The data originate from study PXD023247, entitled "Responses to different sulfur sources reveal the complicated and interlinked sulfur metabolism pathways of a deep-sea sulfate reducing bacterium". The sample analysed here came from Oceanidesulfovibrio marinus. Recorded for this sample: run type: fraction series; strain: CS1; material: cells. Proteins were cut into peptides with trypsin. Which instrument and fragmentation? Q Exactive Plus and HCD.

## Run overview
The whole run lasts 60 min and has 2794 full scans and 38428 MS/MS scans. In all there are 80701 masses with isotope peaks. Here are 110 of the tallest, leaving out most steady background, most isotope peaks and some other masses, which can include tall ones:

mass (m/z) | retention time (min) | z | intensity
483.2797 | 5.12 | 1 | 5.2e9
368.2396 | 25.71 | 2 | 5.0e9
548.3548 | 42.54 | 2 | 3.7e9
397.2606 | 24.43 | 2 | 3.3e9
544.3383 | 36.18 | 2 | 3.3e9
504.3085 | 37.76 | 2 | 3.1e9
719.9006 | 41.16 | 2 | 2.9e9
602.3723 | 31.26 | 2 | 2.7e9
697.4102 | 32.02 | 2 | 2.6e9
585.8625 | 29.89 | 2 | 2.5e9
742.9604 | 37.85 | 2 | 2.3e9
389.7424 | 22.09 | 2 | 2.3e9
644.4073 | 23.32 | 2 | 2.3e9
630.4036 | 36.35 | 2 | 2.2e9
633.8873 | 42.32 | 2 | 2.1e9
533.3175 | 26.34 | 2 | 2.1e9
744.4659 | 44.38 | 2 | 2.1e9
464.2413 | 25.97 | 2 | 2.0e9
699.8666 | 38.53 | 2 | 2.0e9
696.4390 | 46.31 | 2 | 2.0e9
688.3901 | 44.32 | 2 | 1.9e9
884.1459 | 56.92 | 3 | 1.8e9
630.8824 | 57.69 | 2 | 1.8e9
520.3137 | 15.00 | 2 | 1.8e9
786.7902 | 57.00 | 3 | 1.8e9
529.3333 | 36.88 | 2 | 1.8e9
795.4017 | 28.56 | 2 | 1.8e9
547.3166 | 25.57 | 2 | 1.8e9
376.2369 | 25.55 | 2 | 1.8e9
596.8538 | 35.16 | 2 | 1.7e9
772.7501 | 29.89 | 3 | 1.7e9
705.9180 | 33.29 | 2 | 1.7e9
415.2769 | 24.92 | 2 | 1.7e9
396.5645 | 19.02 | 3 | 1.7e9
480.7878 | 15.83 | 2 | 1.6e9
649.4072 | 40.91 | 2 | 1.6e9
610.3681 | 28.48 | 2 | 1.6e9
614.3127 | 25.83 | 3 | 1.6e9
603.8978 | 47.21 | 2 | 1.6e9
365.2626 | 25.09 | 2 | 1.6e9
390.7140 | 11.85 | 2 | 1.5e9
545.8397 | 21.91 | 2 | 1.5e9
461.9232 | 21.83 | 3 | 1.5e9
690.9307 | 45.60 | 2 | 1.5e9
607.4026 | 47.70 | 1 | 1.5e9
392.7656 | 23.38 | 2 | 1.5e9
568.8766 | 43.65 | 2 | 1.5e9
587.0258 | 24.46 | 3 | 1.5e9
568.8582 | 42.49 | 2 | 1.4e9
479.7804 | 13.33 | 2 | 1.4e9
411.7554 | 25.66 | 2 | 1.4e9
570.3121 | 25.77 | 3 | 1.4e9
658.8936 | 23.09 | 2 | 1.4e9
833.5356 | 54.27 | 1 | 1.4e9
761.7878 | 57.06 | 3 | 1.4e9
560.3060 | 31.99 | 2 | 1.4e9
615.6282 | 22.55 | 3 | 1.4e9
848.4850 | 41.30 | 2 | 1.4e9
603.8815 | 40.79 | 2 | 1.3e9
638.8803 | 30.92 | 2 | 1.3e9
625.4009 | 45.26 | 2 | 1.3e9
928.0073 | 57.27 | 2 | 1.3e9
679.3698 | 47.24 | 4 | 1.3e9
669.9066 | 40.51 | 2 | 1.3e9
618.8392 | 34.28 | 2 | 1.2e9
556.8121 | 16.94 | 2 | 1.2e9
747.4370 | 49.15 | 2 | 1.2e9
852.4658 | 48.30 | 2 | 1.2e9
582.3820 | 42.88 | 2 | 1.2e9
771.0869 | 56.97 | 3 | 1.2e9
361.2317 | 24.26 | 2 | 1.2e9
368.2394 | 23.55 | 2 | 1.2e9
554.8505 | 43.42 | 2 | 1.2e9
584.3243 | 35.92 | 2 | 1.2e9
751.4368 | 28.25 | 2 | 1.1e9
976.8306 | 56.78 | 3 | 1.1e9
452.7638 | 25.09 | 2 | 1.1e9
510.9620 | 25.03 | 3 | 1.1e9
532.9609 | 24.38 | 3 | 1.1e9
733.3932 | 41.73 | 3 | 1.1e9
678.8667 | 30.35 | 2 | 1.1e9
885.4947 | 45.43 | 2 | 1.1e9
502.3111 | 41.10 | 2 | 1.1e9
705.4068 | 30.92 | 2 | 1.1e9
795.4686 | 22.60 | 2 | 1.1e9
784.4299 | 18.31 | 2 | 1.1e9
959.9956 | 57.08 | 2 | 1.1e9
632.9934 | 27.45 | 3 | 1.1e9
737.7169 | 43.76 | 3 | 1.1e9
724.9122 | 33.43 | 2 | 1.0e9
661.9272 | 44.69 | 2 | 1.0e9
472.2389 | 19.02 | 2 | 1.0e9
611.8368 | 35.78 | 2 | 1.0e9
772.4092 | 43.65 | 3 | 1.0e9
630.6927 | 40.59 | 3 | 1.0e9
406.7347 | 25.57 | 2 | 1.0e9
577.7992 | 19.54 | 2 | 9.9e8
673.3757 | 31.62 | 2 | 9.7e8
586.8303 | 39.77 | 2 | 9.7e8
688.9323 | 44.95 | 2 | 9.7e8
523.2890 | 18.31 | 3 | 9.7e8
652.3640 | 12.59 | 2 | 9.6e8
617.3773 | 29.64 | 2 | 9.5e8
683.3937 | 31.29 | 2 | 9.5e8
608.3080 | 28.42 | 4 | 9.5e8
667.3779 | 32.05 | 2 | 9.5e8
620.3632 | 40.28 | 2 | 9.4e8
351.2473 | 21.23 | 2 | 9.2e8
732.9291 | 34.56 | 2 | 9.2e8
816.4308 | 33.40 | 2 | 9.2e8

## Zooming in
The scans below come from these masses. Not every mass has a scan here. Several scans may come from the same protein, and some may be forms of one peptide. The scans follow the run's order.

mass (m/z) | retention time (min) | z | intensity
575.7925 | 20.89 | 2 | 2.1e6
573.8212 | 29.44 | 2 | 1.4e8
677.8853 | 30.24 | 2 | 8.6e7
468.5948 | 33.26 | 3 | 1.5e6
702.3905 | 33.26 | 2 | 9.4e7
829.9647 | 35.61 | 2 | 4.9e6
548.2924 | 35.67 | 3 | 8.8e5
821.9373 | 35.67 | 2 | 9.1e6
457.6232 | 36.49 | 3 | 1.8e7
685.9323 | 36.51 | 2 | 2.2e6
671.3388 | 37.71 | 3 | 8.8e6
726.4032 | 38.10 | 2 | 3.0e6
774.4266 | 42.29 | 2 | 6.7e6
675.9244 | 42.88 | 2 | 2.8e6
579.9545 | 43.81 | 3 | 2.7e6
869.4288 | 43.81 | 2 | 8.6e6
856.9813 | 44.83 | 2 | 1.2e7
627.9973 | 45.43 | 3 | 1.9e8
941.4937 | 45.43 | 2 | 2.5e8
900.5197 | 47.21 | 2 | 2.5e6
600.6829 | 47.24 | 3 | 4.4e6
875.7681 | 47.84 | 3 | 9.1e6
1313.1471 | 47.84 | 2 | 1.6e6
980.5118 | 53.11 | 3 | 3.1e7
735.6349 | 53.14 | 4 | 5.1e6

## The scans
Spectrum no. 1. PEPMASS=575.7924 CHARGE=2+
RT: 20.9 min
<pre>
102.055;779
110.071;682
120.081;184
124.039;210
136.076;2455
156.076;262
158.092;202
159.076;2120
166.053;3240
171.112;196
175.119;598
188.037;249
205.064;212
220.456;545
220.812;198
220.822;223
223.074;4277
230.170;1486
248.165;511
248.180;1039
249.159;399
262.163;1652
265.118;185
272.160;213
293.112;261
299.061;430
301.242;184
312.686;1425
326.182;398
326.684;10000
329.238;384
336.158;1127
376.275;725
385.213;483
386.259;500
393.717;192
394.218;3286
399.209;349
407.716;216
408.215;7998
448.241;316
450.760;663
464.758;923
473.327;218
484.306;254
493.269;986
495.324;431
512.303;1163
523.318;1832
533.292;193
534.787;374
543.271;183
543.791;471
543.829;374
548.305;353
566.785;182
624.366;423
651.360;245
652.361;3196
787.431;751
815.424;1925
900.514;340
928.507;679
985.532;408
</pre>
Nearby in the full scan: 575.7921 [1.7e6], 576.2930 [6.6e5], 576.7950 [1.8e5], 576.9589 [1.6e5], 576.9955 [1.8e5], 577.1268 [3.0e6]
What it could be:
* (+229.16)-VGHEYLGM(+15.99) | 0.99
Explained peaks:
ion	m/z
immonium E	102.055
immonium H	110.071
immonium Y	136.076
y2-CH4SO	159.076
y1	166.053
internal LG	171.112
y2-H2O	205.064
y2	223.074
whole tag	230.170
internal EY-CO	265.118
y3-CH4SO	272.160
internal EY	293.112
a1	301.242
b4++	326.684
b1	329.238
y3	336.158
b2	386.259
b5-H2O++	399.209
b5++	408.215
b6++	464.758
b7++	493.269
a3	495.324
b3	523.318
precursor-CH4SO++	543.791
precursor-H2O++	566.785
a4	624.366
b4	652.361
a5	787.431
b5	815.424
a6	900.514
b6	928.507
b7	985.532

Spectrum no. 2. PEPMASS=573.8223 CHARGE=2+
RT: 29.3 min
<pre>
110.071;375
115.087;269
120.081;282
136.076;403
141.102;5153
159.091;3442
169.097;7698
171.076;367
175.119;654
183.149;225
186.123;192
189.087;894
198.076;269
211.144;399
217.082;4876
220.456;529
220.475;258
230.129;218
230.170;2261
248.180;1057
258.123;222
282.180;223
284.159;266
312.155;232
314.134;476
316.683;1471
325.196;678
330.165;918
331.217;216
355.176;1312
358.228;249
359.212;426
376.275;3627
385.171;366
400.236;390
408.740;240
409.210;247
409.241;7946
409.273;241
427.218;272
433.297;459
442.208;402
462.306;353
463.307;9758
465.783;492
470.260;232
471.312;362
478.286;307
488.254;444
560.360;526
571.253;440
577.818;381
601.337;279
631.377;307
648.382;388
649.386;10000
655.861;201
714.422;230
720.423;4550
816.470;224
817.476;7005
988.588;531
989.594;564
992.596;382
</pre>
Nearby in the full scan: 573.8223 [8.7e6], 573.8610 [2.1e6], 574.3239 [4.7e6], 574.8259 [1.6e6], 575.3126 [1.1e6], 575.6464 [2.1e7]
What it could be:
* TDIPAWSK(+229.16) | 0.99
Explained peaks:
ion	m/z
internal PA-CO	141.102
immonium W	159.091
internal PA	169.097
internal IP-CO	183.149
a2	189.087
internal IP	211.144
b2	217.082
internal AW-CO	230.129
whole tag	230.170
internal AW	258.123
internal IPA	282.180
b3-H2O	312.155
b3	330.165
internal PAW	355.176
y1	376.275
y5-H2O++	400.236
b4-H2O	409.210
y5++	409.241
b4	427.218
internal PAWS	442.208
y2	463.307
y6++	465.783
y3-H2O	631.377
y3	649.386
y4	720.423
y5	817.476

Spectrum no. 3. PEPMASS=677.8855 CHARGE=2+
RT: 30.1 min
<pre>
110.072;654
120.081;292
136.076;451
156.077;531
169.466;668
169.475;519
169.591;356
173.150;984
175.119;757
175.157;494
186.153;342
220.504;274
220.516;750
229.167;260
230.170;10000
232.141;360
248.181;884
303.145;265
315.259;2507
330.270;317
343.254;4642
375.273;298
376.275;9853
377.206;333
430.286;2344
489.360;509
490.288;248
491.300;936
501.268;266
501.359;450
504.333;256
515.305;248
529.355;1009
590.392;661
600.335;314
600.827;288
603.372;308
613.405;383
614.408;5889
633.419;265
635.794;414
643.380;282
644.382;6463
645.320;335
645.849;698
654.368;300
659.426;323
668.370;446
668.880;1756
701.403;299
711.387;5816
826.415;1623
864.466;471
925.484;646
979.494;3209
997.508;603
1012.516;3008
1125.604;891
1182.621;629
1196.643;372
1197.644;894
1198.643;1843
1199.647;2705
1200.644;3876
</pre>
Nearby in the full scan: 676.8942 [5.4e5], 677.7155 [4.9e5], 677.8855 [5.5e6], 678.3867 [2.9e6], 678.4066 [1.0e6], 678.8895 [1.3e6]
What it could be:
* (+229.16)-LSVDGYDK(+229.16) | 0.99
Explained peaks:
ion	m/z
immonium Y	136.076
whole tag	230.170
a1	315.259
b1	343.254
y1	376.275
b2	430.286
y2	491.300
a3	501.359
b3	529.355
b4	644.382
y3	654.368
precursor-H2O++	668.880
b5	701.403
y4	711.387
y5	826.415
b6	864.466
y6	925.484
b7	979.494
y7	1012.516

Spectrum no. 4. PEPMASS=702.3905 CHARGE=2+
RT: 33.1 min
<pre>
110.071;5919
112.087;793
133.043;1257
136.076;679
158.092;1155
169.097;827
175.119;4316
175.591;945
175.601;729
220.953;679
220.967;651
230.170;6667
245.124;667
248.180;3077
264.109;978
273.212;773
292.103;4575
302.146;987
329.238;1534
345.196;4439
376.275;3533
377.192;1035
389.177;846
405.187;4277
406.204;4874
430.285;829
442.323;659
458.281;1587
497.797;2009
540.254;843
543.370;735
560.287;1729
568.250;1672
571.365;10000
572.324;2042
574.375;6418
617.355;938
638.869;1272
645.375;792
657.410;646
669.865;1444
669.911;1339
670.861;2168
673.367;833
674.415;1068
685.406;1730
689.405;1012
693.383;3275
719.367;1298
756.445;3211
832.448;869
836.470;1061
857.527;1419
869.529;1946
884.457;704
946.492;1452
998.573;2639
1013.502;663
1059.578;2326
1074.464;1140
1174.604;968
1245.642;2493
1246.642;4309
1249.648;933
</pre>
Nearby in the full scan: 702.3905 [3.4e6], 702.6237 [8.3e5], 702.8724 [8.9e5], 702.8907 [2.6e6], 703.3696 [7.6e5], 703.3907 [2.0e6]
What it could be:
* (+229.16)-DINLALESGSR | 0.99
Explained peaks:
ion	m/z
immonium R-NH3	112.087
y1-NH3	158.092
y1	175.119
whole tag	230.170
y2-NH3	245.124
y3-NH3	302.146
b1	345.196
y4-NH3	389.177
y4	406.204
a2	430.285
b2	458.281
b3	572.324
a4	657.410
b4	685.406
precursor-H2O++	693.383
y7	719.367
b5	756.445
y8	832.448
b6	869.529
y9	946.492
b7	998.573
y10	1059.578

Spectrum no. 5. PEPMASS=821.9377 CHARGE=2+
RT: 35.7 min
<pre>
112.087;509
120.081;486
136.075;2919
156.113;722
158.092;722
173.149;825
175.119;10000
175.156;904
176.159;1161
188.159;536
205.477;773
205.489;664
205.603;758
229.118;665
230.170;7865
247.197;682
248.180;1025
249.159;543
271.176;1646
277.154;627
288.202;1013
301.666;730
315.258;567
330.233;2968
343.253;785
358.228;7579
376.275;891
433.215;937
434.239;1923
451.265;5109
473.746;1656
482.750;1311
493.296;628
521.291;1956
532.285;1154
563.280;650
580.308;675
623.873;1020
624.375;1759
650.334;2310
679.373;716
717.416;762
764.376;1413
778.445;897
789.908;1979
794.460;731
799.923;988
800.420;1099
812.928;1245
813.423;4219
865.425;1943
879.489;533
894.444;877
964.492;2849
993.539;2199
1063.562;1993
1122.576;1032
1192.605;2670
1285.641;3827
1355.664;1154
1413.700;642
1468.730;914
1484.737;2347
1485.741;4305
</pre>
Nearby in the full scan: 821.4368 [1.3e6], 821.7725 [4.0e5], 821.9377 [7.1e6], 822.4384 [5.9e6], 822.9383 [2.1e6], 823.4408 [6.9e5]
What it could be:
* (+229.16)-QYENTVVEYIR | 0.99
Explained peaks:
ion	m/z
immonium R-NH3	112.087
immonium Y	136.075
y1-NH3	158.092
y1	175.119
internal VE	229.118
whole tag	230.170
internal YI-CO	249.159
y2-NH3	271.176
internal YI	277.154
y2	288.202
a1	330.233
b1	358.228
y3-NH3	434.239
y3	451.265
a2	493.296
b2	521.291
y4-NH3	563.280
y4	580.308
b3	650.334
y5	679.373
b4	764.376
y6	778.445
precursor-H2O++	812.928
precursor-NH3++	813.423
b5	865.425
y7	879.489
b6	964.492
y8	993.539
b7	1063.562
y9	1122.576
b8	1192.605
y10	1285.641
b9	1355.664

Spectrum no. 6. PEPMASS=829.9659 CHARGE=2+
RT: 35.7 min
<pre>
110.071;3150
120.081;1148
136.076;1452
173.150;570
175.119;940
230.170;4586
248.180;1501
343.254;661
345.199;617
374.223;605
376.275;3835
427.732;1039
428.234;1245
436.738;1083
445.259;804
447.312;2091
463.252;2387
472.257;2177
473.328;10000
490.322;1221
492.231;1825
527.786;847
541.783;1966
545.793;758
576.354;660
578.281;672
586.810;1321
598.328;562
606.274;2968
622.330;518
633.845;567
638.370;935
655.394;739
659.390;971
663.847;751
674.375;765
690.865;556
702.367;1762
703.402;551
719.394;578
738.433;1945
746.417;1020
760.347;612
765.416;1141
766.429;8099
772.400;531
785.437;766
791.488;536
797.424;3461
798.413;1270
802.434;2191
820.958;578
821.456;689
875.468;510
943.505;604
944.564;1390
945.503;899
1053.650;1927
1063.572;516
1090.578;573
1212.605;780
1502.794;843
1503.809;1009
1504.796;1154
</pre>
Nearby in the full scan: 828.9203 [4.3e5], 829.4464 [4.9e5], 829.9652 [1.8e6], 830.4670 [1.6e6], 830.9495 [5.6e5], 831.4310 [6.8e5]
What it could be:
* (+229.16)-GSAC(+57.02)PGPLLEAK(+229.16) at M+1 | 0.60
Explained peaks:
ion	m/z
whole tag	230.170
b2	374.223
y1	376.275
b3	445.259
y2	447.312
y3	576.354
precursor-NH3++	820.958
precursor-NH3++ 13C	821.456
y8	1053.650

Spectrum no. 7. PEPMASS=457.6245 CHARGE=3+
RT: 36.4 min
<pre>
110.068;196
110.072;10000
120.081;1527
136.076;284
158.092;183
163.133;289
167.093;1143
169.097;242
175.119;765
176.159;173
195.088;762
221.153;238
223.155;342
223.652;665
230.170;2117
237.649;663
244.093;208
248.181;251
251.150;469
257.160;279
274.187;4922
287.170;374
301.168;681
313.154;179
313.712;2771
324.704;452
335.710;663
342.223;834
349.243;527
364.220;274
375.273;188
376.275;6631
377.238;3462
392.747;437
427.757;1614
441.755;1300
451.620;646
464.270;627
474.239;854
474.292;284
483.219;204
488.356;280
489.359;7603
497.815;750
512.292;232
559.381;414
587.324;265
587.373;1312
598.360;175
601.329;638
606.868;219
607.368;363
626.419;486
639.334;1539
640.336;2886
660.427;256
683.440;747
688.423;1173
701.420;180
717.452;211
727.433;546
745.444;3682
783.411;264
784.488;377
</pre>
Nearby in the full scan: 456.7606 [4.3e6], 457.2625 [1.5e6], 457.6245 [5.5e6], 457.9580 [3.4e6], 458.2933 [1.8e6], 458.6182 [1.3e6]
What it could be:
* (+229.16)-FPLTGHLK(+229.16) | 0.99
Explained peaks:
ion	m/z
immonium H	110.072
immonium F	120.081
internal GH-CO	167.093
internal GH	195.088
internal HL-CO	223.155
whole tag	230.170
internal HL	251.150
y3++	313.712
y4++	342.223
a1	349.243
y1	376.275
b1	377.238
y5++	392.747
b6++	441.755
precursor-H2O+++	451.620
b2	474.292
y2	489.359
y7++	497.815
a3	559.381
b3	587.373
y3	626.419
a4	660.427
y4	683.440
b4	688.423
a5	717.452
b5-H2O	727.433
b5	745.444
y5	784.488

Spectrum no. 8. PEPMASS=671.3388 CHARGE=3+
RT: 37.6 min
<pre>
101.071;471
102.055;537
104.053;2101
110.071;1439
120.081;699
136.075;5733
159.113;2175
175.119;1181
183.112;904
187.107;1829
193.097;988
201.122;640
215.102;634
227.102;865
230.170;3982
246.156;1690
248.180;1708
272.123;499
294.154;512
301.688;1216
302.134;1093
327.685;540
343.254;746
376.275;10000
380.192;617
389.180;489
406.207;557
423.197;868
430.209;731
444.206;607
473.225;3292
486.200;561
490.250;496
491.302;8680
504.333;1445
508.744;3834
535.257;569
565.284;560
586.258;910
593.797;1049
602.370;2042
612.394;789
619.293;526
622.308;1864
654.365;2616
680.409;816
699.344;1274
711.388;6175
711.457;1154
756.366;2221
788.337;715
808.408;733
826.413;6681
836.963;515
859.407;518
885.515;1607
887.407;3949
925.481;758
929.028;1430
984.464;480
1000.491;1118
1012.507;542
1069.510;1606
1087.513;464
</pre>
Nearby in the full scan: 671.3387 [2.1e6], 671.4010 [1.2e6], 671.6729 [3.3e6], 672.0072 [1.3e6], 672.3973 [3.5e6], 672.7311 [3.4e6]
Compared with scan 3, this peptide measures about 657.24 Da heavier. The peaks in common include scan 3's y1, y2, y3, y4, y5, y6 and y7. Shifted by that mass: that scan's b1 to 1000.491 (b9 here), b2 to 1087.513 (b10 here).
What it could be:
* VGHEYLGMLSVDGYDK(+229.16) | 0.99
Explained peaks:
ion	m/z
immonium E	102.055
immonium M	104.053
immonium H	110.071
immonium Y	136.075
internal SV-CO	159.113
internal LS-H2O	183.112
internal SV	187.107
internal LS	201.122
internal VD	215.102
whole tag	230.170
y2++	246.156
internal VDG	272.123
b3	294.154
internal SVD	302.134
y3++	327.685
y1	376.275
b4	423.197
b8++	444.206
y2	491.302
b10-H2O++	535.257
b5	586.258
b11++	593.797
y3	654.365
b6	699.344
y4	711.388
b7	756.366
y5-H2O	808.408
y5	826.413
a8	859.407
b8	887.407
y6	925.481
b9	1000.491
y7	1012.507
b10-H2O	1069.510
b10	1087.513

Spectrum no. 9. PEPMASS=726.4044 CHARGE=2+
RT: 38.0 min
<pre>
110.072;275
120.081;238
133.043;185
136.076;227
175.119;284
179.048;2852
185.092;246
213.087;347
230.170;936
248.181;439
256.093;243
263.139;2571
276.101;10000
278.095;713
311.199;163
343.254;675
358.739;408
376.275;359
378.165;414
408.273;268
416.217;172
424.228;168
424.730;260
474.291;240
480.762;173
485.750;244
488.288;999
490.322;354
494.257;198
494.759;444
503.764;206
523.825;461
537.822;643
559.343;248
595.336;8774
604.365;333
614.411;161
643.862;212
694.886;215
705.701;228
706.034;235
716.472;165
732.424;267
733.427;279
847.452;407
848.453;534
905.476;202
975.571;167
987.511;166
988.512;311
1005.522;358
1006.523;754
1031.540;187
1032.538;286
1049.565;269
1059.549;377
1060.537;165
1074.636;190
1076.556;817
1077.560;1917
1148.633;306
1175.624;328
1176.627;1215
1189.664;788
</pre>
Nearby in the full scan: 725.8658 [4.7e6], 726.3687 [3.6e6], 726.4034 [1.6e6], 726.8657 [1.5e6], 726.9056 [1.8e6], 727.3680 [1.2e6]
What it could be:
* (+229.16)-K(+229.16)EVC(+57.02)VDPF | 0.95
Explained peaks:
ion	m/z
immonium F	120.081
immonium C(cam)	133.043
whole tag	230.170
y2	263.139
y3	378.165
b4++	488.288
b5++	537.822
b6++	595.336
b7++	643.862
b2	716.472
b4	975.571
b5	1074.636
b6	1189.664

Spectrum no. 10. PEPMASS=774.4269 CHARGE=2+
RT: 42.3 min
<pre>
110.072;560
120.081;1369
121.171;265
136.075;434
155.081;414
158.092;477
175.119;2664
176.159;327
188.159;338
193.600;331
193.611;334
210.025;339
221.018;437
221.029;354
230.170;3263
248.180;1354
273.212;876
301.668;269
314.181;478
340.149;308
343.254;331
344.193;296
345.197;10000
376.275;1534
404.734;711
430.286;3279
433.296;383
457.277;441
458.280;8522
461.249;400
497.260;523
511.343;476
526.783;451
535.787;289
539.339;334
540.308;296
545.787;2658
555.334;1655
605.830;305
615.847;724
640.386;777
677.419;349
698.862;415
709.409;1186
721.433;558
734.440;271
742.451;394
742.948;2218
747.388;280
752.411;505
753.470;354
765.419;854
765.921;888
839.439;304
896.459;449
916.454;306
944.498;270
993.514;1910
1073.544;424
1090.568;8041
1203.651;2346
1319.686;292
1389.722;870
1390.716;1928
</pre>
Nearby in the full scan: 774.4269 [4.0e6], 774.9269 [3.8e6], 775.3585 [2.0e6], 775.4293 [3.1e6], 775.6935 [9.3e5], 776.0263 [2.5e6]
What it could be:
* (+229.16)-DLPPGPYTFGVR | 0.99
Explained peaks:
ion	m/z
immonium F	120.081
immonium Y	136.075
internal PG	155.081
y1-NH3	158.092
y1	175.119
whole tag	230.170
y3-NH3	314.181
b1	345.197
a2	430.286
b2	458.280
y4-NH3	461.249
y9++	497.260
y10++	545.787
b3	555.334
b5	709.409
precursor-H2O++	765.419
precursor-H2O++ 13C	765.921
y7	839.439
y8	896.459
y9	993.514
y10-NH3	1073.544
y10	1090.568
y11	1203.651

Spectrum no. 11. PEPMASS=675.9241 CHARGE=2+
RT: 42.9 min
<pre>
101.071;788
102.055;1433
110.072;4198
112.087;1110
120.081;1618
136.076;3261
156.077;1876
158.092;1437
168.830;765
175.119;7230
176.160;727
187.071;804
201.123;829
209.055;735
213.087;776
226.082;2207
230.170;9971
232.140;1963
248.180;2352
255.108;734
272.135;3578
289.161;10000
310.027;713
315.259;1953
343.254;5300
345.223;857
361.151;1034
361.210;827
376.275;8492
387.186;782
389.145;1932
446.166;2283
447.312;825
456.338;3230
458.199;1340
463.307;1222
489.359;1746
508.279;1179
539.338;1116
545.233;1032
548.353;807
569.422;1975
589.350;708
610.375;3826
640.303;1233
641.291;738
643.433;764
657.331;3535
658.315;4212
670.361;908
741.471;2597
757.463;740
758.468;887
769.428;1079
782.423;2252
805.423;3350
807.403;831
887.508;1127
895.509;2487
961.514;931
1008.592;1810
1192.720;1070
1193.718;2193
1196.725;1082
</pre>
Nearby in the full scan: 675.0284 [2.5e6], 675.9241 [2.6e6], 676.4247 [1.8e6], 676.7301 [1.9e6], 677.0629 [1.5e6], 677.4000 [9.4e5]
What it could be:
* (+229.16)-LILGDAYK(+229.16) | 0.99
Explained peaks:
ion	m/z
immonium Y	136.076
whole tag	230.170
a1	315.259
b1	343.254
y1	376.275
b2	456.338
y2	539.338
b3	569.422
y3	610.375
b5	741.471
y5	782.423
y6	895.509
y7	1008.592

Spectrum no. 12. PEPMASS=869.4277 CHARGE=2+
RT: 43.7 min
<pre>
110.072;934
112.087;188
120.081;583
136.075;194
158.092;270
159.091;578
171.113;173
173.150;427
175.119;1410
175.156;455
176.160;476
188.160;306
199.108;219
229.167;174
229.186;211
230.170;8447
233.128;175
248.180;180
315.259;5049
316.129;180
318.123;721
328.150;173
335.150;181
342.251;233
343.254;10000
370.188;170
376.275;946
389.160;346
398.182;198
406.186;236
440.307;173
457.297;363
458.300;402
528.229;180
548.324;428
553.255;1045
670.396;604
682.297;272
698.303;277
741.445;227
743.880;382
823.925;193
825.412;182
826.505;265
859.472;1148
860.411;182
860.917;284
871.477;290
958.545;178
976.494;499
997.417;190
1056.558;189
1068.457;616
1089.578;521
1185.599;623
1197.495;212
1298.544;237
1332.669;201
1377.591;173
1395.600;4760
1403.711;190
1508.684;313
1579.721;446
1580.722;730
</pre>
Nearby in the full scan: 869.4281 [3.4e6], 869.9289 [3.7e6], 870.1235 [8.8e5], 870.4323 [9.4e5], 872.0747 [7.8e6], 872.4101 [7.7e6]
What it could be:
* (+229.16)-LPTEAEWEFAC(+57.02)R | 0.99
Explained peaks:
ion	m/z
immonium R-NH3	112.087
immonium F	120.081
y1-NH3	158.092
immonium W	159.091
internal PT-CO	171.113
y1	175.119
internal PT	199.108
whole tag	230.170
a1	315.259
internal EW	316.129
y2-NH3	318.123
internal PTE	328.150
y2	335.150
b1	343.254
y3-NH3	389.160
y3	406.186
b2	440.307
internal PTEAE	528.229
y4	553.255
b4	670.396
y5	682.297
y11++	698.303
precursor-NH3++	860.917
y7	997.417
b7	1056.558
y8	1068.457
b8	1185.599
y9	1197.495
y10	1298.544
b9	1332.669
y11-H2O	1377.591
y11	1395.600
b10	1403.711

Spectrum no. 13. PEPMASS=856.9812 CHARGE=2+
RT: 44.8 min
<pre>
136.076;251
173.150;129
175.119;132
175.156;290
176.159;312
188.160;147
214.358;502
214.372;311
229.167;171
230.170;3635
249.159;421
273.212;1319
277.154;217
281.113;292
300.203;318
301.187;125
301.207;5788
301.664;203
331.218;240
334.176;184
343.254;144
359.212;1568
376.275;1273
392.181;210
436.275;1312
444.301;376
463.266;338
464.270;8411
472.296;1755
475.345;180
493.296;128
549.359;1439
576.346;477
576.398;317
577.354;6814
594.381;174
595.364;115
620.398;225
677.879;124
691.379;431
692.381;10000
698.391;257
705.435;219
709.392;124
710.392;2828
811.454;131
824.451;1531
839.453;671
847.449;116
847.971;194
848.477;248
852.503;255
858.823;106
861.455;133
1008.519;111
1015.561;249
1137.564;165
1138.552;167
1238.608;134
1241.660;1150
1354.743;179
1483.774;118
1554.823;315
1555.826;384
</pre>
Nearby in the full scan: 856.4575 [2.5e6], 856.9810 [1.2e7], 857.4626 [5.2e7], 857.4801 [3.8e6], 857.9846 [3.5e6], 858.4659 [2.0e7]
What it could be:
* (+229.16)-ELPEYFETVK(+229.16) | 0.99
Explained peaks:
ion	m/z
immonium Y	136.076
whole tag	230.170
a1	331.218
b1	359.212
y1	376.275
a2	444.301
b2	472.296
y2	475.345
y9++	677.879
b4	698.391
y4	705.435
precursor-H2O++	847.971
precursor-H2O++ 13C	848.477
y5	852.503
b5	861.455
b6	1008.519
y6	1015.561
b7	1137.564
b8	1238.608
y8	1241.660
y9	1354.743

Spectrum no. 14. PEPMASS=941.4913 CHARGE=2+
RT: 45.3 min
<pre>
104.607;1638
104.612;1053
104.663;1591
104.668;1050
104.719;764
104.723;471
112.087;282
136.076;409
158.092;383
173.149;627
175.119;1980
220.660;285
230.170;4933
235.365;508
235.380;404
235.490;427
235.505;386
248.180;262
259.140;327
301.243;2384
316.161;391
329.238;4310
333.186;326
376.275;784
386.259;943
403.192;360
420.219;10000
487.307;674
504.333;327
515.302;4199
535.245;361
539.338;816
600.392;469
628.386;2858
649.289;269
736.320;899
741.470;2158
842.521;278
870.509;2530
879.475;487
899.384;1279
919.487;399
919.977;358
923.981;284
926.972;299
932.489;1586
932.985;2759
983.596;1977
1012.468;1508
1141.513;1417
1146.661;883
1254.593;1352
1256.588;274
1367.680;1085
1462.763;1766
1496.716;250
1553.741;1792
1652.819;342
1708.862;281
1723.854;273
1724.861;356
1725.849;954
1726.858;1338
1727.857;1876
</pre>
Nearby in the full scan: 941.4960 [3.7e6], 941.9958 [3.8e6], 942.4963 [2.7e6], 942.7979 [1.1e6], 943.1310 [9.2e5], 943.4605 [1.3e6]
What it could be:
* (+229.16)-VGEIIEIYSNDSGTR | 0.99
Explained peaks:
ion	m/z
immonium R-NH3	112.087
immonium Y	136.076
y1-NH3	158.092
y1	175.119
whole tag	230.170
y2-NH3	259.140
a1	301.243
y3-NH3	316.161
b1	329.238
y3	333.186
b2	386.259
y4-NH3	403.192
y4	420.219
a3	487.307
b3	515.302
y5	535.245
a4	600.392
b4	628.386
y6	649.289
y7	736.320
b5	741.470
a6	842.521
b6	870.509
y8	899.384
precursor-H2O++	932.489
precursor-NH3++	932.985
b7	983.596
y9	1012.468
y10	1141.513
b8	1146.661
y11	1254.593
y12	1367.680
b11	1462.763
y13	1496.716
y14	1553.741

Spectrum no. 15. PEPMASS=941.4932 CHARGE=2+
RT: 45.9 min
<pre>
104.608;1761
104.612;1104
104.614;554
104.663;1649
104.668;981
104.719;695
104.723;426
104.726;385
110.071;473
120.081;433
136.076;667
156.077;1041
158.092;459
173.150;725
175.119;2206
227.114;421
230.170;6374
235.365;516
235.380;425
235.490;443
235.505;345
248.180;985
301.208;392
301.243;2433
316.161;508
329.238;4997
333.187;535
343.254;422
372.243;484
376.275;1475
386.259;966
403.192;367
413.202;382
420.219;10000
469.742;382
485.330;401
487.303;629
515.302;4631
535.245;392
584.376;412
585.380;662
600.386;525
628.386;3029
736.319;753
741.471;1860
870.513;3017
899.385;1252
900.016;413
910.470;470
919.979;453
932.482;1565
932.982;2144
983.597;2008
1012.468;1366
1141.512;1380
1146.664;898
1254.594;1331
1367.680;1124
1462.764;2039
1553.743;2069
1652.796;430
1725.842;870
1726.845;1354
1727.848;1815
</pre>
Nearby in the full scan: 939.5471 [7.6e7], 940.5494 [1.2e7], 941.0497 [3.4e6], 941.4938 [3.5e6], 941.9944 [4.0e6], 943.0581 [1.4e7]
Same precursor as scan 14. Shared peaks include scan 14's y5, y7, y8, y9, y10, y11, y12 and y14.
What it could be:
* (+229.16)-VGEIIEIYSNDSGTR | 0.99
Explained peaks:
ion	m/z
immonium Y	136.076
y1-NH3	158.092
y1	175.119
whole tag	230.170
a1	301.243
y3-NH3	316.161
b1	329.238
y3	333.187
b2	386.259
y4-NH3	403.192
y4	420.219
a3	487.303
b3	515.302
y5	535.245
b4	628.386
y7	736.319
b5	741.471
b6	870.513
y8	899.385
precursor-H2O++	932.482
precursor-NH3++	932.982
b7	983.597
y9	1012.468
y10	1141.512
b8	1146.664
y11	1254.594
y12	1367.680
b11	1462.764
y14	1553.743

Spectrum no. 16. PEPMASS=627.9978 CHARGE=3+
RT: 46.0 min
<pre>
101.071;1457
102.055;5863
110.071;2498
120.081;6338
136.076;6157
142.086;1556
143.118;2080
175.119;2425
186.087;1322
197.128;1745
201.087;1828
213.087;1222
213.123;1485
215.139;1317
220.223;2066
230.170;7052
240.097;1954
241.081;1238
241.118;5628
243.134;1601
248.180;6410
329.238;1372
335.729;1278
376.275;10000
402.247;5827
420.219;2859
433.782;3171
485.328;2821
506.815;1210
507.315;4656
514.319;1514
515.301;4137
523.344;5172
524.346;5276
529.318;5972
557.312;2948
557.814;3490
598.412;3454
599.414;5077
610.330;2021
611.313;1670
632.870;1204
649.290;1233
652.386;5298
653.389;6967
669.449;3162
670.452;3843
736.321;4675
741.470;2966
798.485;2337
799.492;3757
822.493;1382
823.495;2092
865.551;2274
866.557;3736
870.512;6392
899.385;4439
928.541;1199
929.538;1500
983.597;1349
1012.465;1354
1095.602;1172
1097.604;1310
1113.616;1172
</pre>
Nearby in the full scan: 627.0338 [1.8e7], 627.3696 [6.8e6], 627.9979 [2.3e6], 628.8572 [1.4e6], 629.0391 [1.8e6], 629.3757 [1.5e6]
Same neutral mass as scan 15, at another charge and at about the same time. Recurring here: that scan's b5, b6, b7, y1, y4, y7, y8 and y9.
What it could be:
* (+229.16)-VGEIIEIYSNDSGTR | 0.99
Explained peaks:
ion	m/z
immonium E	102.055
immonium Y	136.076
y1	175.119
whole tag	230.170
b1	329.238
y4	420.219
b3	515.301
y6	649.290
y7	736.321
b5	741.470
b6	870.512
y8	899.385
b7	983.597
y9	1012.465

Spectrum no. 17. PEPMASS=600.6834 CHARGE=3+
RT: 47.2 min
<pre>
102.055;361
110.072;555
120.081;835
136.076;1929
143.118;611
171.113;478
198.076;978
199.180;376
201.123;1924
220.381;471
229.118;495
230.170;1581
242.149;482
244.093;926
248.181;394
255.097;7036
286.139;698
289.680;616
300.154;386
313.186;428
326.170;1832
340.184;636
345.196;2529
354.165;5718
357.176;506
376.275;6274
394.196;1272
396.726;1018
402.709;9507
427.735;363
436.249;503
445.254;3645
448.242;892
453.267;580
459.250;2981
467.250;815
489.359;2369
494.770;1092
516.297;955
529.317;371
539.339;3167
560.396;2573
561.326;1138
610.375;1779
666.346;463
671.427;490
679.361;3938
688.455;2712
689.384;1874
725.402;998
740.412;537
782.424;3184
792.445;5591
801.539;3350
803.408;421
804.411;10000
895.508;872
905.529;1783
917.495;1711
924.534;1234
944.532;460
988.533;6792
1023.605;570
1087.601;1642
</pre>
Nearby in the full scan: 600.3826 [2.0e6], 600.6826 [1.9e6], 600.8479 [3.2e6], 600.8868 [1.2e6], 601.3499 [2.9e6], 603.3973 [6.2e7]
Against scan 11, the neutral mass is about 449.19 Da heavier. Recurring here: scan 11's y1, y2, y3, y5 and y6. Moved by the same mass: scan 11's b1 to 792.445 (b6 here), b2 to 905.529 (b7 here).
What it could be:
* (+229.16)-SAAGYLILGDAYK(+229.16) | 0.99
Explained peaks:
ion	m/z
immonium Y	136.076
whole tag	230.170
internal GDA	244.093
internal LGD	286.139
internal LGDA	357.176
y1	376.275
b4	516.297
y2	539.339
y3	610.375
b5	679.361
y4	725.402
y5	782.424
b6	792.445
y6	895.508
b7	905.529

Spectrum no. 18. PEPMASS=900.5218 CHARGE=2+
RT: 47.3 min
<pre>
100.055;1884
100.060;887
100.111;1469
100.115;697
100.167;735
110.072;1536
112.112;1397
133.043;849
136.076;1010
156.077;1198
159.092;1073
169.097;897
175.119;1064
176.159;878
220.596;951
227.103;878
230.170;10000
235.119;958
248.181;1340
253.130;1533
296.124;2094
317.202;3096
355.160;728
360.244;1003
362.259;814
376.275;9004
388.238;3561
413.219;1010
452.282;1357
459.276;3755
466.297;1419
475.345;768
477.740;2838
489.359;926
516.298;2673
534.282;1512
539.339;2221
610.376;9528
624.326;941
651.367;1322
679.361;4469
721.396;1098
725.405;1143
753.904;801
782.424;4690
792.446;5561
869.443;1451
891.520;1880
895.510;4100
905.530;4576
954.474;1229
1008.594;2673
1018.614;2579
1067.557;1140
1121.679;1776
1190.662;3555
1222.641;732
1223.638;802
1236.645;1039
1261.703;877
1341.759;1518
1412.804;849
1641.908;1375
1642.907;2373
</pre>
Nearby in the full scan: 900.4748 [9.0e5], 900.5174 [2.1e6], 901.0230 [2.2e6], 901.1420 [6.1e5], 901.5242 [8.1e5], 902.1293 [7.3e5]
Same neutral mass as scan 17, in a different charge state and at about the same time. Shared peaks include scan 17's b6, b7, y1, y2, y3, y4, y5 and y6.
What it could be:
* (+229.16)-SAAGYLILGDAYK(+229.16) | 0.99
Explained peaks:
ion	m/z
immonium Y	136.076
whole tag	230.170
b1	317.202
a2	360.244
y1	376.275
b2	388.238
b3	459.276
b4	516.298
y2	539.339
y3	610.376
a5	651.367
b5	679.361
y4	725.405
y5	782.424
b6	792.446
precursor-H2O++	891.520
y6	895.510
b7	905.530
y7	1008.594
b8	1018.614
y8	1121.679
b10	1190.662
b11	1261.703
y10	1341.759
y11	1412.804

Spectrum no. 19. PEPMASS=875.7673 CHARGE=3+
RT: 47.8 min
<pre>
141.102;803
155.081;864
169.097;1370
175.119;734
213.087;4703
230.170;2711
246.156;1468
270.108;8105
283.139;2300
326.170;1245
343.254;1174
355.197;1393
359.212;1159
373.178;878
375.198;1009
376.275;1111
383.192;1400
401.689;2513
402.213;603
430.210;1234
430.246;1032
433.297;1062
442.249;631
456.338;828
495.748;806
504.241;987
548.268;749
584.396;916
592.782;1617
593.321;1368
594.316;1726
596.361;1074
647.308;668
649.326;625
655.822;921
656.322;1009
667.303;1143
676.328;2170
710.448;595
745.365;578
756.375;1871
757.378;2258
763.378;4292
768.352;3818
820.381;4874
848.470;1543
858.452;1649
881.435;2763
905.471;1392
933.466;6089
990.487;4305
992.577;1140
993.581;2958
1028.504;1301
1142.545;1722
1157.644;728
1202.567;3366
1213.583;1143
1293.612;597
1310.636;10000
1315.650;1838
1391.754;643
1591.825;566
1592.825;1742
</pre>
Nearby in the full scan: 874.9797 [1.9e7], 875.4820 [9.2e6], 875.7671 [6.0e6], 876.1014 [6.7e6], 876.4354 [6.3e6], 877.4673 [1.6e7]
What it could be:
* (+229.16)-GC(+57.02)TQSGLGPDLPANFITYEEAR | 0.99
Explained peaks:
ion	m/z
internal PA-CO	141.102
internal GP	155.081
internal PA	169.097
y1	175.119
internal PD	213.087
whole tag	230.170
y2	246.156
internal GPD	270.108
internal PAN	283.139
internal PDL	326.170
y3	375.198
internal LGPD	383.192
internal PANF	430.210
y4	504.241
b3	548.268
y11-NH3++	647.308
y11++	655.822
y11++ 13C	656.322
y5	667.303
b4	676.328
y6	768.352
b6	820.381
y7	881.435
a7	905.471
b7	933.466
b8	990.487
y8	1028.504
y9	1142.545
b10	1202.567
y10	1213.583
y11-NH3	1293.612
y11	1310.636
b11	1315.650

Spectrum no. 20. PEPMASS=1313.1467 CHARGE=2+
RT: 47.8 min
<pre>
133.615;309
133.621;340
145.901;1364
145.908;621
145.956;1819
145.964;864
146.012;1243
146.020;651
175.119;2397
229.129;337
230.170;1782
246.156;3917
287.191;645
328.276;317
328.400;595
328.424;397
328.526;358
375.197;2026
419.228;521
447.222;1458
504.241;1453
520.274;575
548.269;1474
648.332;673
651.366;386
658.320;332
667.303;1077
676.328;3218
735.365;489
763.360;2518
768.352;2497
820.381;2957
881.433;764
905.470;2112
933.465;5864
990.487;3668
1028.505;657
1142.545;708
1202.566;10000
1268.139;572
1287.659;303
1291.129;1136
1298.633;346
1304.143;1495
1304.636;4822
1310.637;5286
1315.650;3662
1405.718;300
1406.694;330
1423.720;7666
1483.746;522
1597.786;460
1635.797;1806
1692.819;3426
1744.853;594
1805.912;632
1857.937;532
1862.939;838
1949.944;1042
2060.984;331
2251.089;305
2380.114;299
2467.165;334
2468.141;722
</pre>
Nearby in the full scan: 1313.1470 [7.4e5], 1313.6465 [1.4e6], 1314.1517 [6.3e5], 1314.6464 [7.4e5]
Same neutral mass as scan 19, in a different charge state and at about the same time. The peaks in common include scan 19's y3, y4, y5, y6, y7, y8, y9 and y11.
What it could be:
* (+229.16)-GC(+57.02)TQSGLGPDLPANFITYEEAR | 0.99
Explained peaks:
ion	m/z
y1	175.119
y2-NH3	229.129
whole tag	230.170
y2	246.156
b1	287.191
y3	375.197
a2	419.228
b2	447.222
y4	504.241
a3	520.274
b3	548.269
a4	648.332
b4-H2O	658.320
y5	667.303
b4	676.328
a5	735.365
b5	763.360
y6	768.352
b6	820.381
y7	881.433
a7	905.470
b7	933.465
b8	990.487
y8	1028.505
y9	1142.545
b10	1202.566
a11	1287.659
b11-NH3	1298.633
precursor-H2O++	1304.143
precursor-NH3++	1304.636
y11	1310.637
b11	1315.650
y12-H2O	1405.718
y12-NH3	1406.694
y12	1423.720
b13	1483.746
b14	1597.786
y14	1635.797
y15	1692.819
b15	1744.853
y16	1805.912
b16	1857.937
y17	1862.939
y18	1949.944
y19-NH3	2060.984
b19	2251.089
b20	2380.114

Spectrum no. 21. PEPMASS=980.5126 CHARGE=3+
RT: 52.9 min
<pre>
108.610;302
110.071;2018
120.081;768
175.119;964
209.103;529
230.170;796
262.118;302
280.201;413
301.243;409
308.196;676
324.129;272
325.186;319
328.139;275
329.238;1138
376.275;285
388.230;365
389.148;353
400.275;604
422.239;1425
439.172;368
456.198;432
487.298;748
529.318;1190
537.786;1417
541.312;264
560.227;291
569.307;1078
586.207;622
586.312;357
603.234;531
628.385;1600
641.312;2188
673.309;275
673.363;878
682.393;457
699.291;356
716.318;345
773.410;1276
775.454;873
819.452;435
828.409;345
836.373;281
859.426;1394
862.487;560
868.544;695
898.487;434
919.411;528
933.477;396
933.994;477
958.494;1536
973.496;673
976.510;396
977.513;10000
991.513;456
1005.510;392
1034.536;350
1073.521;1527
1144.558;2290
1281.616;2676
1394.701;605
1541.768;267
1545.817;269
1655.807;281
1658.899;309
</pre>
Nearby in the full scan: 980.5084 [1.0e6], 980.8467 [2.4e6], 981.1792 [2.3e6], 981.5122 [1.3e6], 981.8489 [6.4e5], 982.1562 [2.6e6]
What it could be:
* (+229.16)-VAEVFSDPPINFIHADVGEGEAQLR | 0.99
Explained peaks:
ion	m/z
immonium H	110.071
immonium F	120.081
y1	175.119
internal HA	209.103
whole tag	230.170
internal NF	262.118
a1	301.243
internal PPI	308.196
internal HAD	324.129
internal PIN	325.186
b1	329.238
b2	400.275
internal PPIN	422.239
y4	487.298
b3	529.318
internal PPINF	569.307
b4	628.385
y12++	641.312
y6	673.363
internal PPINFI	682.393
b5	775.454
y15++	828.409
y8	859.426
b6	862.487
b14++	898.487
y17++	933.477
b15++	933.994
y9	958.494
y18-NH3++	973.496
b7	977.513
b16++	991.513
y10	1073.521
y11	1144.558
y12	1281.616
y13	1394.701
y14	1541.768
b12	1545.817
y15	1655.807
b13	1658.899

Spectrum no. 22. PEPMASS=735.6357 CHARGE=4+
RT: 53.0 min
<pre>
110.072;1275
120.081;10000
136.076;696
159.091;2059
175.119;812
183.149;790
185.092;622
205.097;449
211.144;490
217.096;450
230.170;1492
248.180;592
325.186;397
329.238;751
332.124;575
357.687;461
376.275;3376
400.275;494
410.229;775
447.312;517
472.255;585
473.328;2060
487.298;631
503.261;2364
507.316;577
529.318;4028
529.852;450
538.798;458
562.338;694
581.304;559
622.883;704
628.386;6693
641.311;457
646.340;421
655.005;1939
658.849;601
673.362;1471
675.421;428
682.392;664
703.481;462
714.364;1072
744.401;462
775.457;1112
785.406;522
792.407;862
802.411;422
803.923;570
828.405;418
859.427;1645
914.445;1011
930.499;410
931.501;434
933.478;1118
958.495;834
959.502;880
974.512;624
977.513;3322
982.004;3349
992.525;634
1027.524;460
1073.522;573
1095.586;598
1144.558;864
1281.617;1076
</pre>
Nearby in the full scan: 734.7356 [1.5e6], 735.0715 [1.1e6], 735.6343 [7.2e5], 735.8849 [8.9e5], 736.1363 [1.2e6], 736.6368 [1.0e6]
Same neutral mass as scan 21, at another charge and at about the same time. Recurring here: scan 21's y8, y9, y10, y11, y12, y12++, y15++ and y17++.
What it could be:
* (+229.16)-VAEVFSDPPINFIHADVGEGEAQLR | 0.99
Explained peaks:
ion	m/z
immonium H	110.072
immonium F	120.081
y1	175.119
internal PI-CO	183.149
internal PI	211.144
whole tag	230.170
internal PIN	325.186
b1	329.238
b2	400.275
internal PINF	472.255
y4	487.298
b3	529.318
b4	628.386
y12++	641.311
y18+++	655.005
y6	673.362
internal PPINFI	682.392
b5	775.457
y7	802.411
y15++	828.405
y8	859.427
y17++	933.478
y9	958.495
b7-H2O	959.502
b7	977.513
y18++	982.004
y10	1073.522
y11	1144.558
y12	1281.617

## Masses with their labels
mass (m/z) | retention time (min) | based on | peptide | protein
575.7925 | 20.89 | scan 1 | (+229.16)-VGHEYLGM(+15.99) | Sulfurtransferase TusA family protein (A0A6P1ZDI1)
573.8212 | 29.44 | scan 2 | TDIPAWSK(+229.16) | Sulfurtransferase TusA family protein (A0A6P1ZDI1)
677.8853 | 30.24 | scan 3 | (+229.16)-LSVDGYDK(+229.16) | Sulfurtransferase TusA family protein (A0A6P1ZDI1)
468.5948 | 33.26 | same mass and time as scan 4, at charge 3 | (+229.16)-DINLALESGSR | ABC transporter (A0A6P1ZCE5)
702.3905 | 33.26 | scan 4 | (+229.16)-DINLALESGSR | ABC transporter (A0A6P1ZCE5)
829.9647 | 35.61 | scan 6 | (+229.16)-GSAC(+57.02)PGPLLEAK(+229.16) at M+1 (uncertain) | Sulfurtransferase TusA family protein (A0A6P1ZDI1), if the peptide is right
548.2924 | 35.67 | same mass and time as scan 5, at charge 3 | (+229.16)-QYENTVVEYIR | Histidine kinase (A0A6P1ZKP8)
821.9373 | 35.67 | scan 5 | (+229.16)-QYENTVVEYIR | Histidine kinase (A0A6P1ZKP8)
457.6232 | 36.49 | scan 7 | (+229.16)-FPLTGHLK(+229.16) | ABC transporter (A0A6P1ZCE5)
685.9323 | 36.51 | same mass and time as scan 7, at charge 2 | (+229.16)-FPLTGHLK(+229.16) | ABC transporter (A0A6P1ZCE5)
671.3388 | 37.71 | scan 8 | VGHEYLGMLSVDGYDK(+229.16) | Sulfurtransferase TusA family protein (A0A6P1ZDI1)
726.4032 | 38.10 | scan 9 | (+229.16)-K(+229.16)EVC(+57.02)VDPF | Formylglycine-generating enzyme family protein (A0A6P1ZPN7)
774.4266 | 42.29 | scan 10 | (+229.16)-DLPPGPYTFGVR | ABC transporter (A0A6P1ZCE5)
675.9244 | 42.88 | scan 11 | (+229.16)-LILGDAYK(+229.16) | Histidine kinase (A0A6P1ZKP8)
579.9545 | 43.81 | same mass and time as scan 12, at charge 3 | (+229.16)-LPTEAEWEFAC(+57.02)R | Formylglycine-generating enzyme family protein (A0A6P1ZPN7)
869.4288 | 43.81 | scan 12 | (+229.16)-LPTEAEWEFAC(+57.02)R | Formylglycine-generating enzyme family protein (A0A6P1ZPN7)
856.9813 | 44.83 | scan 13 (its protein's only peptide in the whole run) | (+229.16)-ELPEYFETVK(+229.16) | Tetratricopeptide repeat protein (A0ABX6NJD2) (rests on one peptide)
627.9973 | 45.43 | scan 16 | (+229.16)-VGEIIEIYSNDSGTR | Sulfurtransferase TusA family protein (A0A6P1ZDI1)
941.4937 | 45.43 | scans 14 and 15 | (+229.16)-VGEIIEIYSNDSGTR | Sulfurtransferase TusA family protein (A0A6P1ZDI1)
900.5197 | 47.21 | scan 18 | (+229.16)-SAAGYLILGDAYK(+229.16) | Histidine kinase (A0A6P1ZKP8)
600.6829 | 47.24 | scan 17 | (+229.16)-SAAGYLILGDAYK(+229.16) | Histidine kinase (A0A6P1ZKP8)
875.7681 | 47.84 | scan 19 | (+229.16)-GC(+57.02)TQSGLGPDLPANFITYEEAR | Formylglycine-generating enzyme family protein (A0A6P1ZPN7)
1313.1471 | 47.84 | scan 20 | (+229.16)-GC(+57.02)TQSGLGPDLPANFITYEEAR | Formylglycine-generating enzyme family protein (A0A6P1ZPN7)
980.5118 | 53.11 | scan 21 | (+229.16)-VAEVFSDPPINFIHADVGEGEAQLR | ABC transporter (A0A6P1ZCE5)
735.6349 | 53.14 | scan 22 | (+229.16)-VAEVFSDPPINFIHADVGEGEAQLR | ABC transporter (A0A6P1ZCE5)

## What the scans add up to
- Scans 1, 2, 3, 8, 14, 15 and 16: 5 peptides of Sulfurtransferase TusA family protein (DQK91_16360, A0A6P1ZDI1). These scans cover residues 38-60 and 62-77 of its 84 residues. Scan 6 may belong here too.
- Scans 4, 7, 10, 21 and 22: 4 peptides of ABC transporter (DQK91_16805, A0A6P1ZCE5). These scans cover residues 20-30, 228-252 and 257-276 of its 358 residues.
- Scans 5, 11, 17 and 18: 3 peptides of Histidine kinase (DQK91_03075, A0A6P1ZKP8). These scans cover residues 12-22 and 188-200 of its 449 residues.
- Scans 9, 12, 19 and 20: 3 peptides of Formylglycine-generating enzyme family protein (DQK91_00645, A0A6P1ZPN7). These scans cover residues 98-105, 127-148 and 171-182 of its 310 residues.